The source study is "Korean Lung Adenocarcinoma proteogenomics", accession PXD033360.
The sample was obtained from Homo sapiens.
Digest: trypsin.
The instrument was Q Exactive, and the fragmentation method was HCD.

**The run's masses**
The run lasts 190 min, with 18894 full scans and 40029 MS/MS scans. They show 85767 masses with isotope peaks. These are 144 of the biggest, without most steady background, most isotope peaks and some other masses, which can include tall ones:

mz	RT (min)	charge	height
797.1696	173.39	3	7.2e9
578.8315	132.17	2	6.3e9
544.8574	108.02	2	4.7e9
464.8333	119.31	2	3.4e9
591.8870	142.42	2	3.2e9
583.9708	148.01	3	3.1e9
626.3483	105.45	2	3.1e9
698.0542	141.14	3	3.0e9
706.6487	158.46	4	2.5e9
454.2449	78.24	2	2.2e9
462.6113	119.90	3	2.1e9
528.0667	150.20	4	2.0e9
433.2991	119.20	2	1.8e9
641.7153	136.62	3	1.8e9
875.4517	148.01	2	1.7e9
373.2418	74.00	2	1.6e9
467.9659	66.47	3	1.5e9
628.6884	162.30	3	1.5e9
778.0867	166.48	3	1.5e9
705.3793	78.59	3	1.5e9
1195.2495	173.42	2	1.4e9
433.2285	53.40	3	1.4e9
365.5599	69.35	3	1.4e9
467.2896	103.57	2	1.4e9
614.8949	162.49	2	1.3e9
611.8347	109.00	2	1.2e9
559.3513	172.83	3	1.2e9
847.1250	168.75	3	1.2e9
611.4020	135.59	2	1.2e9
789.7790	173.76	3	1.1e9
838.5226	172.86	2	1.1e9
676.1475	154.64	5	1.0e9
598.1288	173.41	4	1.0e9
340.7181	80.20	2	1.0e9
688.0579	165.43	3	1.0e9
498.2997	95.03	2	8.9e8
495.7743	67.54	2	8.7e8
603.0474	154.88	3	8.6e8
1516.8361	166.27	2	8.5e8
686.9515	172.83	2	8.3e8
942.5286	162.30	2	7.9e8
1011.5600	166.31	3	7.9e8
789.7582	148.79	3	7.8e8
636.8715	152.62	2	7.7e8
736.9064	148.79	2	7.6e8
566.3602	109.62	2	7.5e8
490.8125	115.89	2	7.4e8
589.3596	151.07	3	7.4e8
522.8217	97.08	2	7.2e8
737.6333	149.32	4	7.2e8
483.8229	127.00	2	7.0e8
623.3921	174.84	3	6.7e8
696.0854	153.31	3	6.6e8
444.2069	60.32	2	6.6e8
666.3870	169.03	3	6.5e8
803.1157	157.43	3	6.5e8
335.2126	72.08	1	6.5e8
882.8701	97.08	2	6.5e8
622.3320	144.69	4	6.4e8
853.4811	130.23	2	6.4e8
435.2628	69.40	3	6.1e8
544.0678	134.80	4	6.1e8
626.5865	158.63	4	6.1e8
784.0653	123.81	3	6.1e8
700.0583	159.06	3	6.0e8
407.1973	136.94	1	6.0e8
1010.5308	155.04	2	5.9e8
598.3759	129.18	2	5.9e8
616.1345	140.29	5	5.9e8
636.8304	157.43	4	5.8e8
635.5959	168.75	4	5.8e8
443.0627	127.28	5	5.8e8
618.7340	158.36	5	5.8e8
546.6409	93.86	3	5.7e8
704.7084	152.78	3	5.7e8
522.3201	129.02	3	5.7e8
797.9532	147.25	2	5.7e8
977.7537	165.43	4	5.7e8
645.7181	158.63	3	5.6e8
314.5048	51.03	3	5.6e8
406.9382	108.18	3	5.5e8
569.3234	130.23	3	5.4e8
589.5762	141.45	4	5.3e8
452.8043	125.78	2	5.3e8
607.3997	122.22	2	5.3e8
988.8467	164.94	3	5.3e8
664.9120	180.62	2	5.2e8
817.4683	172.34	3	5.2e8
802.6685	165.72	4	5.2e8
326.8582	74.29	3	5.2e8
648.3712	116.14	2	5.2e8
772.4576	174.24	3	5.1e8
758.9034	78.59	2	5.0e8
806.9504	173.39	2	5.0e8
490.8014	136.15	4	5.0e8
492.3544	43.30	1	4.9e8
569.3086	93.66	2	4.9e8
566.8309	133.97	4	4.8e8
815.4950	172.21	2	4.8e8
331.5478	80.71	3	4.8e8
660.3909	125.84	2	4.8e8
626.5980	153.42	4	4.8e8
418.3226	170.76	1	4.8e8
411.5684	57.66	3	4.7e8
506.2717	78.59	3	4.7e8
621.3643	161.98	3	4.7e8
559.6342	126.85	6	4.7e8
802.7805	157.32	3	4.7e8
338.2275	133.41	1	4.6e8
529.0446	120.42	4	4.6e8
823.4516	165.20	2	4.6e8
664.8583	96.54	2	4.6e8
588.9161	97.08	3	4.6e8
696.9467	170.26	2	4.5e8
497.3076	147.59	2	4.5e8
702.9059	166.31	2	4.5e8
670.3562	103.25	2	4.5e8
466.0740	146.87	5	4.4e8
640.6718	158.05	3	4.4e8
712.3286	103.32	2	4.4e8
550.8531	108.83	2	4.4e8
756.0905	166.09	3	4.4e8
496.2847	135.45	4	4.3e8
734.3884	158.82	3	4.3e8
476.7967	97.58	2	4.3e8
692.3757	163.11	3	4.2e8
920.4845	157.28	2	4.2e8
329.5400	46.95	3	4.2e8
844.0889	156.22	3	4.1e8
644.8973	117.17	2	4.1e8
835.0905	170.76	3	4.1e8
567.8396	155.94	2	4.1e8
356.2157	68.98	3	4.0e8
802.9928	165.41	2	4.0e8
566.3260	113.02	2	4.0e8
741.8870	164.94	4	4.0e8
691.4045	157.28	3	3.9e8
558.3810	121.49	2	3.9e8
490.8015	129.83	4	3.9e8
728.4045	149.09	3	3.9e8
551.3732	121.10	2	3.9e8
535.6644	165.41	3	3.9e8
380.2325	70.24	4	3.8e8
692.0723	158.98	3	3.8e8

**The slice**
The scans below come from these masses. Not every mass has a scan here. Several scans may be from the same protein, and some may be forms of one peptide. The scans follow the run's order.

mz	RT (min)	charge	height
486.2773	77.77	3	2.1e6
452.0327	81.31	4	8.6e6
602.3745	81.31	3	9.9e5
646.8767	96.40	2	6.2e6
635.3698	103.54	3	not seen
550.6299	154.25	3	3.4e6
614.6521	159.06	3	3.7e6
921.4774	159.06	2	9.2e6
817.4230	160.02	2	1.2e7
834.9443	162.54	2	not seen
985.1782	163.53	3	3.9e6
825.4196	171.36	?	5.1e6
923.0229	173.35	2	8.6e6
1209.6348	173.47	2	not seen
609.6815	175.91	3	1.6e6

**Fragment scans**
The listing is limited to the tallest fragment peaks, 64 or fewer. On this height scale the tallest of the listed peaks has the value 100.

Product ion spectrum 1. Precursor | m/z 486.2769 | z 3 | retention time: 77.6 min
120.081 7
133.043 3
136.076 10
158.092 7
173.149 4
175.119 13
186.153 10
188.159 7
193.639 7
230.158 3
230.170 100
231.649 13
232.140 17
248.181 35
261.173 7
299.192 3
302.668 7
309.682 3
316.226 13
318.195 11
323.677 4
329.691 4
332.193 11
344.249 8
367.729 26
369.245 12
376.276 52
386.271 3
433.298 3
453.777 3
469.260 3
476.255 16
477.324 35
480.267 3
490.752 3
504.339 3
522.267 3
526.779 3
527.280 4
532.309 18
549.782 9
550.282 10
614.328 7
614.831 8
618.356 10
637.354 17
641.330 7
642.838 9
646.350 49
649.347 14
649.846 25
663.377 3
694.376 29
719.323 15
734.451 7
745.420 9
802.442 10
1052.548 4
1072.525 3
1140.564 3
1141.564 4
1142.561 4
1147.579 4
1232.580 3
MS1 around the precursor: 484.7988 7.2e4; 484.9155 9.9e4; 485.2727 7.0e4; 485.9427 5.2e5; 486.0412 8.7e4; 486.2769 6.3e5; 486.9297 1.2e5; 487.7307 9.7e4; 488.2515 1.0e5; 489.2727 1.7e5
Putative peptide: (+229.16)-RYNVGC(+57.02)TK(+229.16) at M+1
Confidence: 99%
Peak annotations: 230.170 -> whole tag; 376.276 -> y1+; 646.350 -> b3-NH3+; 477.324 -> y2+; 694.376 -> y4+; 532.309 -> b2-NH3+; 637.354 -> y3+; 332.193 -> b3++; 136.076 -> imm. Y; 802.442 -> b5-NH3+; 745.420 -> b4-NH3+; 193.639 -> b1++; 1052.548 -> y7-H2O+; 323.677 -> b3-NH3++; 663.377 -> b3+; 480.267 -> precursor-NH3+++; 133.043 -> imm. C(cam); 230.158 -> y2-H2O++; 386.271 -> b1+

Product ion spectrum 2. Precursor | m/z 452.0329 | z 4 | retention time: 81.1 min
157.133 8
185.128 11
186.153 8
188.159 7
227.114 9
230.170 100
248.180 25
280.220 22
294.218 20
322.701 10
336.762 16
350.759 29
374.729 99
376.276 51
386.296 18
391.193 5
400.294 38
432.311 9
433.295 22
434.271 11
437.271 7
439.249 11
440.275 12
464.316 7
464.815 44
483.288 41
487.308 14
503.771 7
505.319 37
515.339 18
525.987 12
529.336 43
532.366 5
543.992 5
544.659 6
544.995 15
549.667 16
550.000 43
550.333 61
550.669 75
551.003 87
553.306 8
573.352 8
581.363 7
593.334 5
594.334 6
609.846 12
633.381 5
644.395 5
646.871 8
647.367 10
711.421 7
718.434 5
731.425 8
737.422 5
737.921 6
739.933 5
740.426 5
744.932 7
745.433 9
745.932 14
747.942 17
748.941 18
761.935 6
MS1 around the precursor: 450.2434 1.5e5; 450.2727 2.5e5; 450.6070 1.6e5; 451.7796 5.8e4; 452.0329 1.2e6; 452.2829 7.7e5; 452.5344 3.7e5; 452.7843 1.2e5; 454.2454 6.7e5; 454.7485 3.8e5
Putative peptide: (+229.16)-K(+229.16)LVEESREK(+229.16)
Confidence: 99%
Peak annotations: 230.170 -> whole tag; 374.729 -> y4++; 376.276 -> y1+; 464.815 -> b4++; 529.336 -> b5++; 400.294 -> b3++; 505.319 -> y2+; 350.759 -> b2++; 294.218 -> b1++; 487.308 -> y2-H2O+; 609.846 -> y8++; 439.249 -> y5++; 434.271 -> b7+++; 322.701 -> y3-NH3++; 731.425 -> y4-NH3+; 553.306 -> y7++; 503.771 -> y6++; 644.395 -> y3-NH3+

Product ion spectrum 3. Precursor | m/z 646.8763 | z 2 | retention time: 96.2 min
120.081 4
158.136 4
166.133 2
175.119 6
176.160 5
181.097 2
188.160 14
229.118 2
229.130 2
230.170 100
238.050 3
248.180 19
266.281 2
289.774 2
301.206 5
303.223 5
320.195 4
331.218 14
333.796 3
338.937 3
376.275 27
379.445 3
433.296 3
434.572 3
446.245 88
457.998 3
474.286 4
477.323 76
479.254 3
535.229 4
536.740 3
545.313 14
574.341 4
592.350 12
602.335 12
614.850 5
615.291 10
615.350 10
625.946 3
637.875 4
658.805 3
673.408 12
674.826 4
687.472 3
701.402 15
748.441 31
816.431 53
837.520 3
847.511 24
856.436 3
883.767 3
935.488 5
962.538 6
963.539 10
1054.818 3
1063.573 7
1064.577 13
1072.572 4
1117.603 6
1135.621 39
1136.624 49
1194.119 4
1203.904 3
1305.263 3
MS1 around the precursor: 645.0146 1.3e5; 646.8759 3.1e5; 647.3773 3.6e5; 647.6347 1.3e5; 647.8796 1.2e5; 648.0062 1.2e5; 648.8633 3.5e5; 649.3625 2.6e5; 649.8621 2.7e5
Putative peptide: (+229.16)-TDVGVDTK(+229.16)
Confidence: 99%
Peak annotations: 230.170 -> whole tag; 446.245 -> b2+; 477.323 -> y2+; 816.431 -> b6+; 748.441 -> y5+; 376.275 -> y1+; 847.511 -> y6+; 701.402 -> b5+; 545.313 -> b3+; 331.218 -> b1+; 592.350 -> y3+; 602.335 -> b4+; 673.408 -> y4-H2O+; 962.538 -> y7+; 303.223 -> a1+; 574.341 -> y3-H2O+; 637.875 -> precursor-H2O++

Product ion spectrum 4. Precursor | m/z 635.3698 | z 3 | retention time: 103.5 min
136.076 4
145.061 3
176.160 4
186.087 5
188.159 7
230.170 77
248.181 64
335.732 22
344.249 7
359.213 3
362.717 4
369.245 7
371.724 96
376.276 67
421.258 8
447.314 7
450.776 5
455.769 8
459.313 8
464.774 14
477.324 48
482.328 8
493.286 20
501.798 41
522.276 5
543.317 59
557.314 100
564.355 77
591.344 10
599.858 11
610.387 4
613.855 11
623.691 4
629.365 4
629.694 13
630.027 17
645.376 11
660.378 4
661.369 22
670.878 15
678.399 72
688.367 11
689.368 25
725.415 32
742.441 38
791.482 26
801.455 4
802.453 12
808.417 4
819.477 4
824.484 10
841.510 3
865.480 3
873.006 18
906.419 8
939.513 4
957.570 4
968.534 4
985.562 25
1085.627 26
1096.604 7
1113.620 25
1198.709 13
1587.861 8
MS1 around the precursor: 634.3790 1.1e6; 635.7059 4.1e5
Putative peptide: (+229.16)-RLQDVSGQLNSTK(+229.16)
Confidence: 99%
Peak annotations: 557.314 -> b8++; 371.724 -> b4++; 564.355 -> y3+; 230.170 -> whole tag; 678.399 -> y4+; 376.276 -> y1+; 477.324 -> y2+; 742.441 -> b4+; 725.415 -> b4-NH3+; 791.482 -> y5+; 1085.627 -> a8+; 1113.620 -> b8+; 985.562 -> b7+; 661.369 -> y4-NH3+; 493.286 -> b7++; 630.027 -> precursor-NH3+++ isotope; 670.878 -> b10++; 464.774 -> b6++; 629.694 -> precursor-NH3+++; 613.855 -> b9++; 824.484 -> b5-NH3+; 482.328 -> b2-NH3+; 459.313 -> y2-H2O+; 421.258 -> b5++; 455.769 -> b6-H2O++; 1096.604 -> b8-NH3+; 186.087 -> internal GQ; 968.534 -> b7-NH3+; 629.365 -> precursor-H2O+++; 957.570 -> a7+; 610.387 -> b3-NH3+; 362.717 -> b4-H2O++; 145.061 -> internal SG; 841.510 -> b5+

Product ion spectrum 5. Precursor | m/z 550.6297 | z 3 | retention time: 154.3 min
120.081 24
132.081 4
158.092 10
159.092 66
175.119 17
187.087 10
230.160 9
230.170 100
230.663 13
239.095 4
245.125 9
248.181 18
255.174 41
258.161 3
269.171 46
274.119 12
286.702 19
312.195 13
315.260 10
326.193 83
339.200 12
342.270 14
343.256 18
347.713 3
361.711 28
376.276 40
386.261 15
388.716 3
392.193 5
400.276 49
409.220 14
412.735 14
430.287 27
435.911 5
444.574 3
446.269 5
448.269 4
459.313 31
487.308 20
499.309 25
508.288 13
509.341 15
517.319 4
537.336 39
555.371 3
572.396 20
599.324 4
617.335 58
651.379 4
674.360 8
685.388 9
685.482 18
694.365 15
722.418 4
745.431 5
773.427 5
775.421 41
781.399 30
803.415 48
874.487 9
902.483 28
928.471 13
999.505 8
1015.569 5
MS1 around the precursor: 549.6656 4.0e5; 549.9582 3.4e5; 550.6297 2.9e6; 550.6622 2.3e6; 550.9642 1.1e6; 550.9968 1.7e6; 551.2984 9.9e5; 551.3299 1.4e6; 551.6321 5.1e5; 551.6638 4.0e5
Putative peptide: (+229.16)-LGHNAFSWVFSR
Confidence: 99%
Peak annotations: 230.170 -> whole tag; 326.193 -> b4++; 159.092 -> imm. W; 400.276 -> b2+; 269.171 -> b3++; 537.336 -> b3+; 781.399 -> y6+; 361.711 -> b5++; 120.081 -> imm. F; 343.256 -> b1+; 175.119 -> y1+; 694.365 -> y5+; 509.341 -> a3+; 409.220 -> y3+; 508.288 -> y4+; 928.471 -> y7+; 274.119 -> internal SW; 158.092 -> y1-NH3+; 315.260 -> a1+; 245.125 -> y2-NH3+; 999.505 -> y8+; 392.193 -> y3-NH3+; 651.379 -> b4+; 722.418 -> b5+

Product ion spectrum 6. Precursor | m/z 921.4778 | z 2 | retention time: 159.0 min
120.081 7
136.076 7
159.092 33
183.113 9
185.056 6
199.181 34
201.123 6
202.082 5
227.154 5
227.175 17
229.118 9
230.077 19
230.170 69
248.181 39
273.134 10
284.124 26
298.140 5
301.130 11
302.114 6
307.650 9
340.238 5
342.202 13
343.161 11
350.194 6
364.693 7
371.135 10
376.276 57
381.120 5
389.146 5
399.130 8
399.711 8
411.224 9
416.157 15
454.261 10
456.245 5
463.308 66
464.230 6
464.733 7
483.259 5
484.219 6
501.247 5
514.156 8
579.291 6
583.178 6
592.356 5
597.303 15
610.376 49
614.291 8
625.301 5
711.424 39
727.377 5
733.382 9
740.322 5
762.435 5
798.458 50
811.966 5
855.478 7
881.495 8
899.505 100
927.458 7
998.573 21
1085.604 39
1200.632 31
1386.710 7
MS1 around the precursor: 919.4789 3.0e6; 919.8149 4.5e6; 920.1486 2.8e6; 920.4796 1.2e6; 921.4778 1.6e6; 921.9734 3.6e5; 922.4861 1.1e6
Putative peptide: LLDNWDSVTSTFSK(+229.16)
Confidence: 99%
Peak annotations: 899.505 -> y6+; 230.170 -> whole tag; 463.308 -> y2+; 376.276 -> y1+; 798.458 -> y5+; 610.376 -> y3+; 711.424 -> y4+; 1085.604 -> y8+; 199.181 -> a2+; 159.092 -> imm. W; 1200.632 -> y9+; 998.573 -> y7+; 230.077 -> internal DN; 227.175 -> b2+; 416.157 -> internal DNW; 342.202 -> b3+; 343.161 -> internal LDN; 301.130 -> internal NW; 273.134 -> internal NW-CO; 371.135 -> internal WDS-H2O; 183.113 -> internal VT-H2O; 229.118 -> internal LD; 881.495 -> y6-H2O+; 120.081 -> imm. F; 1386.710 -> y10+; 302.114 -> internal WD; 201.123 -> internal VT; 625.301 -> b5-NH3+; 740.322 -> b6-NH3+; 456.245 -> b4+; 202.082 -> internal DN-CO; 389.146 -> internal WDS

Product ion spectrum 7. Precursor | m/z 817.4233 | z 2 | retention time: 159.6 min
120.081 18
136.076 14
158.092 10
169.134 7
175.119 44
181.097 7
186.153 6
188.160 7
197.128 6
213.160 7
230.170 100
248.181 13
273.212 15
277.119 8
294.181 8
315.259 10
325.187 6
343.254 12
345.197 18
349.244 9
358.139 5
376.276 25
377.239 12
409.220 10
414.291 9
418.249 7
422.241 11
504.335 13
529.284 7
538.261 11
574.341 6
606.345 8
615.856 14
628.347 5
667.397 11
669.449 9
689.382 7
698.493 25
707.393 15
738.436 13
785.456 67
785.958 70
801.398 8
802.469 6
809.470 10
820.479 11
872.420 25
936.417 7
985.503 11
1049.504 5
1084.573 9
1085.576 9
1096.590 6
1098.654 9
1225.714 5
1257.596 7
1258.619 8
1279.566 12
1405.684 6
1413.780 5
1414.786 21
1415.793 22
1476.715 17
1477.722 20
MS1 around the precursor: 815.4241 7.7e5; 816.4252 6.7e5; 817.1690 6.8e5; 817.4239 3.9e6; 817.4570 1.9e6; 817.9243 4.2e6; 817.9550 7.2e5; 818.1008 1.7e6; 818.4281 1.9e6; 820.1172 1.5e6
Putative peptide: (+229.16)-FTGATIFEEYAR
Confidence: 99%
Peak annotations: 230.170 -> whole tag; 175.119 -> y1+; 120.081 -> imm. F; 707.393 -> b5+; 136.076 -> imm. Y; 377.239 -> b1+; 820.479 -> b6+; 538.261 -> y4+; 158.092 -> y1-NH3+; 409.220 -> y3+; 349.244 -> a1+; 606.345 -> b4+; 689.382 -> b5-H2O+; 1096.590 -> b8+; 802.469 -> b6-H2O+

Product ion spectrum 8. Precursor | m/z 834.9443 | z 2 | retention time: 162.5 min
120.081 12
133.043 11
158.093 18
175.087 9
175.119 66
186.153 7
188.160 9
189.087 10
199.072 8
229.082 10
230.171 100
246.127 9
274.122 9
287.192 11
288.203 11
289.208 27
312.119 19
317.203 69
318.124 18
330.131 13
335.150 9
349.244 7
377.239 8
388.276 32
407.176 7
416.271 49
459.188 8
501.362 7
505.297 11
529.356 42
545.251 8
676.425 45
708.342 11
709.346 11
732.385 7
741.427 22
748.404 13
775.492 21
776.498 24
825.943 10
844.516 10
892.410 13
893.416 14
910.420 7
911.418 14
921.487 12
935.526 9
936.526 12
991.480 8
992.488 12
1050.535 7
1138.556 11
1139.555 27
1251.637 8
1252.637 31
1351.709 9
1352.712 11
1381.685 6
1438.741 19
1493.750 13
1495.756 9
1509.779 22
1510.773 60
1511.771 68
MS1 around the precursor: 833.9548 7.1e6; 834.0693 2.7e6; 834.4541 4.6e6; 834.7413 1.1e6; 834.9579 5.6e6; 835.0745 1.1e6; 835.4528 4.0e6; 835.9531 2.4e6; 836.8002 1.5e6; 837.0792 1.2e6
Putative peptide: (+229.16)-FQLTSDEMSLLR
Confidence: 80%
Peak annotations: 230.171 -> whole tag; 175.119 -> y1+; 158.093 -> y1-NH3+; 748.404 -> y6+; 120.081 -> imm. F; 921.487 -> b6+; 505.297 -> b2+; 288.203 -> y2+; 825.943 -> precursor-H2O++; 377.239 -> b1+; 1050.535 -> b7+; 349.244 -> a1+; 1381.685 -> b10+

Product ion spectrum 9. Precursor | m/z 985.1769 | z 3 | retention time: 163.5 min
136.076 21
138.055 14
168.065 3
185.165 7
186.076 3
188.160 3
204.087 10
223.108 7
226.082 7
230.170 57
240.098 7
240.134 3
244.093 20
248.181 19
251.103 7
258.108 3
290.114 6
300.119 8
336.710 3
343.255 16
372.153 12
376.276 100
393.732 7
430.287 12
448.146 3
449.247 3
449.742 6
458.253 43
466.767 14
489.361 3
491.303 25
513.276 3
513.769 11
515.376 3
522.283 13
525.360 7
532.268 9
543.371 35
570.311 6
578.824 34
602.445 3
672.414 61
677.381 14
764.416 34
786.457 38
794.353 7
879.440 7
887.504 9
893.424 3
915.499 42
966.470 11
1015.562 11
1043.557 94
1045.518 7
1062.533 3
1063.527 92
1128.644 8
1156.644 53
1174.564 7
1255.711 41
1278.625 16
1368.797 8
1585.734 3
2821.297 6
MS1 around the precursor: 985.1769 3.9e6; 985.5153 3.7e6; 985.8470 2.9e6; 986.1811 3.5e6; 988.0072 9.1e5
Putative peptide: (+229.16)-ISIENEQLVIGSYSQPSDSWDK(+229.16)
Confidence: 99%
Peak annotations: 376.276 -> y1+; 1043.557 -> b7+; 1063.527 -> y7+; 672.414 -> b4+; 230.170 -> whole tag; 1156.644 -> b8+; 915.499 -> b6+; 1255.711 -> b9+; 786.457 -> b5+; 543.371 -> b3+; 764.416 -> y4+; 491.303 -> y2+; 136.076 -> imm. Y; 244.093 -> internal EN; 343.255 -> b1+; 1278.625 -> y9+; 677.381 -> y3+; 430.287 -> b2+; 372.153 -> internal NEQ; 966.470 -> y6+; 1015.562 -> a7+; 887.504 -> a6+; 532.268 -> y7++; 1128.644 -> a8+; 1368.797 -> b10+; 300.119 -> internal PSD; 226.082 -> internal EN-H2O; 240.098 -> internal EQ-H2O; 223.108 -> internal SY-CO; 251.103 -> internal SY; 1045.518 -> y7-H2O+; 879.440 -> y5+; 1174.564 -> y8-NH3+; 525.360 -> b3-H2O+; 258.108 -> internal EQ; 1585.734 -> y12+; 515.376 -> a3+

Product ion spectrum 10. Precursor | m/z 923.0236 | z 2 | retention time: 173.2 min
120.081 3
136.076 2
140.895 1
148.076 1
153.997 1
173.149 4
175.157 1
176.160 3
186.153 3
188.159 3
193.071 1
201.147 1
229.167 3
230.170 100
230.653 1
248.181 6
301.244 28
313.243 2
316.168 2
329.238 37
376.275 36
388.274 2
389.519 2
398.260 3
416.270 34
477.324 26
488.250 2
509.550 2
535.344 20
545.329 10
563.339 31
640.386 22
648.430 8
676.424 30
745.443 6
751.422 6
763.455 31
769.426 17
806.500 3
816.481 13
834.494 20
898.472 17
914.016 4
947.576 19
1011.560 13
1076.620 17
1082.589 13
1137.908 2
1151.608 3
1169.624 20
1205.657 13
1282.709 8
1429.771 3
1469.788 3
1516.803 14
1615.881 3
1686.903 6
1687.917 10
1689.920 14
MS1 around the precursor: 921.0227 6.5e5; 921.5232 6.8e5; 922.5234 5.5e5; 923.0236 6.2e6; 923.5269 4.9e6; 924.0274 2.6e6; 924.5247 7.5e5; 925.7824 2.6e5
Putative peptide: (+229.16)-VSFLSALEEYTK(+229.16)
Confidence: 99%
Peak annotations: 230.170 -> whole tag; 329.238 -> b1+; 376.275 -> y1+; 416.270 -> b2+; 563.339 -> b3+; 763.455 -> b5+; 676.424 -> b4+; 301.244 -> a1+; 477.324 -> y2+; 640.386 -> y3+; 1169.624 -> y8+; 834.494 -> b6+; 535.344 -> a3+; 947.576 -> b7+; 1076.620 -> b8+; 898.472 -> y5+; 769.426 -> y4+; 1516.803 -> y11+; 1205.657 -> b9+; 816.481 -> b6-H2O+; 1082.589 -> y7+; 1011.560 -> y6+; 545.329 -> b3-H2O+; 1282.709 -> y9+; 648.430 -> a4+; 751.422 -> y4-H2O+; 745.443 -> b5-H2O+; 914.016 -> precursor-H2O++; 806.500 -> a6+; 1429.771 -> y10+; 1151.608 -> y8-H2O+; 398.260 -> b2-H2O+; 120.081 -> imm. F; 388.274 -> a2+; 136.076 -> imm. Y

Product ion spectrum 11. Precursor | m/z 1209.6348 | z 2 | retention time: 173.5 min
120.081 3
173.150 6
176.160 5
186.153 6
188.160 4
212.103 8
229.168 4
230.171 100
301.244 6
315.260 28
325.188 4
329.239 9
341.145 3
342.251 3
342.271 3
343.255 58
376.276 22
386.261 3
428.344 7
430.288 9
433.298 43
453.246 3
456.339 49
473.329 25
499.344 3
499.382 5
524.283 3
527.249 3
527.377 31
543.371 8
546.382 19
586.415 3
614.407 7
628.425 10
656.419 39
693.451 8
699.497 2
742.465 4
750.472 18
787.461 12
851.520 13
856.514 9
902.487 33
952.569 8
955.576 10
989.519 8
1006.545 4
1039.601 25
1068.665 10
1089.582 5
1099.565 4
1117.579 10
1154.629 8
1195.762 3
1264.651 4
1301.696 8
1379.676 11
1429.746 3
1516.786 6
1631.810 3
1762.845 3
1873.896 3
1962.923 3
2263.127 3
Putative peptide: (+229.16)-LLAEMDSQFDSTTGFLGK(+229.16)
Confidence: 99%
Peak annotations: 230.171 -> whole tag; 343.255 -> b1+; 456.339 -> b2+; 433.298 -> y2+; 656.419 -> b4+; 902.487 -> b6+; 527.377 -> b3+; 315.260 -> a1+; 1039.601 -> y8+; 376.276 -> y1+; 546.382 -> y3+; 750.472 -> y5+; 851.520 -> y6+; 787.461 -> b5+; 1379.676 -> b10+; 1117.579 -> b8+; 628.425 -> a4+; 989.519 -> b7+; 693.451 -> y4+; 1154.629 -> y9+; 952.569 -> y7+; 1301.696 -> y10+; 428.344 -> a2+; 1516.786 -> y12+; 499.382 -> a3+; 1089.582 -> a8+; 1099.565 -> b8-H2O+; 1264.651 -> b9+; 1631.810 -> y13+; 1429.746 -> y11+; 120.081 -> imm. F; 1873.896 -> y15-H2O+; 1962.923 -> y16+; 1762.845 -> y14+

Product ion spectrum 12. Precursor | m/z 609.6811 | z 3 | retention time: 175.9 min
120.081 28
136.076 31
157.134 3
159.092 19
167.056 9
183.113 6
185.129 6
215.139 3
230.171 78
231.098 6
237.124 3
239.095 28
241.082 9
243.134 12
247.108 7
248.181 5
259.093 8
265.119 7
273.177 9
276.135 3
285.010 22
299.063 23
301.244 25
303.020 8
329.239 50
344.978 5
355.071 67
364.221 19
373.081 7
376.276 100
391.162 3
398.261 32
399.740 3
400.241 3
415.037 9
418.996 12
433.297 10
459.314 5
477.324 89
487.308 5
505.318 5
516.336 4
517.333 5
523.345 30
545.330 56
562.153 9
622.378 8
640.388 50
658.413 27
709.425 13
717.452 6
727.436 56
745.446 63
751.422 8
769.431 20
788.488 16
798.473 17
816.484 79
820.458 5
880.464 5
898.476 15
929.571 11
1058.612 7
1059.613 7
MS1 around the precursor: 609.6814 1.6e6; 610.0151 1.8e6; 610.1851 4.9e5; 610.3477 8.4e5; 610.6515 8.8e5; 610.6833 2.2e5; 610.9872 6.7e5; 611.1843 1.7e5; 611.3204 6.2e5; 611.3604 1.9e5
Relative to scan 10, the neutral mass is about 18.01 Da lighter. The peaks in common include scan 10's b1+, y1+, y2+, y3+, y4+ and y5+. Shifted by that mass: that scan's b2+ to 398.261, b3+ to 545.330, b4+ to 658.413, b5+ to 745.446, b6+ to 816.484.
Putative peptide: (+229.16)-VS(-18.01)FLSALEEYTK(+229.16)
Confidence: 90%
Peak annotations: 376.276 -> y1+; 477.324 -> y2+; 816.484 -> b6+; 230.171 -> whole tag; 745.446 -> b5+; 545.330 -> b3+; 727.436 -> b5-H2O+; 329.239 -> b1+; 640.388 -> y3+; 398.261 -> b2+; 136.076 -> imm. Y; 120.081 -> imm. F; 658.413 -> b4+; 301.244 -> a1+; 769.431 -> y4+; 798.473 -> b6-H2O+; 788.488 -> a6+; 898.476 -> y5+; 243.134 -> internal LE; 929.571 -> b7+; 241.082 -> internal EE-H2O; 259.093 -> internal EE; 751.422 -> y4-H2O+; 622.378 -> y3-H2O+; 1059.613 -> b8+ isotope; 1058.612 -> b8+; 247.108 -> internal YT-H2O; 265.119 -> internal YT; 231.098 -> internal EE-CO; 717.452 -> a5+; 185.129 -> internal AL; 880.464 -> y5-H2O+; 517.333 -> a3+; 459.314 -> y2-H2O+; 237.124 -> internal YT-CO; 157.134 -> internal AL-CO; 215.139 -> internal LE-CO

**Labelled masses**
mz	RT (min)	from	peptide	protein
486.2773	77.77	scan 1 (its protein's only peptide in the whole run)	(+229.16)-RYNVGC(+57.02)TK(+229.16) at M+1	PHC2 (rests on one peptide)
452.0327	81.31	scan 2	(+229.16)-K(+229.16)LVEESREK(+229.16)	RSU1
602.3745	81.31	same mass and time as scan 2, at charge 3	(+229.16)-K(+229.16)LVEESREK(+229.16)	RSU1
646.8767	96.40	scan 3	(+229.16)-TDVGVDTK(+229.16)	TWF1
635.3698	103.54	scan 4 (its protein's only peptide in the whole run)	(+229.16)-RLQDVSGQLNSTK(+229.16)	BRD2 (rests on one peptide)
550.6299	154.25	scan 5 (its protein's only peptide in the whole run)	(+229.16)-LGHNAFSWVFSR	BSPRY (rests on one peptide)
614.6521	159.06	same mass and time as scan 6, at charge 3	LLDNWDSVTSTFSK(+229.16)	APOA1
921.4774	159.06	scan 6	LLDNWDSVTSTFSK(+229.16)	APOA1
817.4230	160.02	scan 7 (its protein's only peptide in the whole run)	(+229.16)-FTGATIFEEYAR	EDEM3 (rests on one peptide)
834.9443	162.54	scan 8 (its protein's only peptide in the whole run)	(+229.16)-FQLTSDEMSLLR (uncertain)	COG6, if the peptide is right (rests on one peptide)
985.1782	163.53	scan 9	(+229.16)-ISIENEQLVIGSYSQPSDSWDK(+229.16)	TWF1
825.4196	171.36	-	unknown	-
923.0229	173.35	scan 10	(+229.16)-VSFLSALEEYTK(+229.16)	APOA1
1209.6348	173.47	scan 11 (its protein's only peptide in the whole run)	(+229.16)-LLAEMDSQFDSTTGFLGK(+229.16)	BET1 (rests on one peptide)
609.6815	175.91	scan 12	(+229.16)-VS(-18.01)FLSALEEYTK(+229.16)	APOA1

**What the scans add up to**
- Scans 3 and 9: 2 peptides of Twinfilin-1 (TWF1, Q12792). These scans cover residues 30-51 and 164-171 of its 350 residues.
- Scans 6, 10 and 12: 2 peptides of Apolipoprotein A-I (APOA1, P02647). These scans cover residues 70-83 and 251-262 of its 267 residues.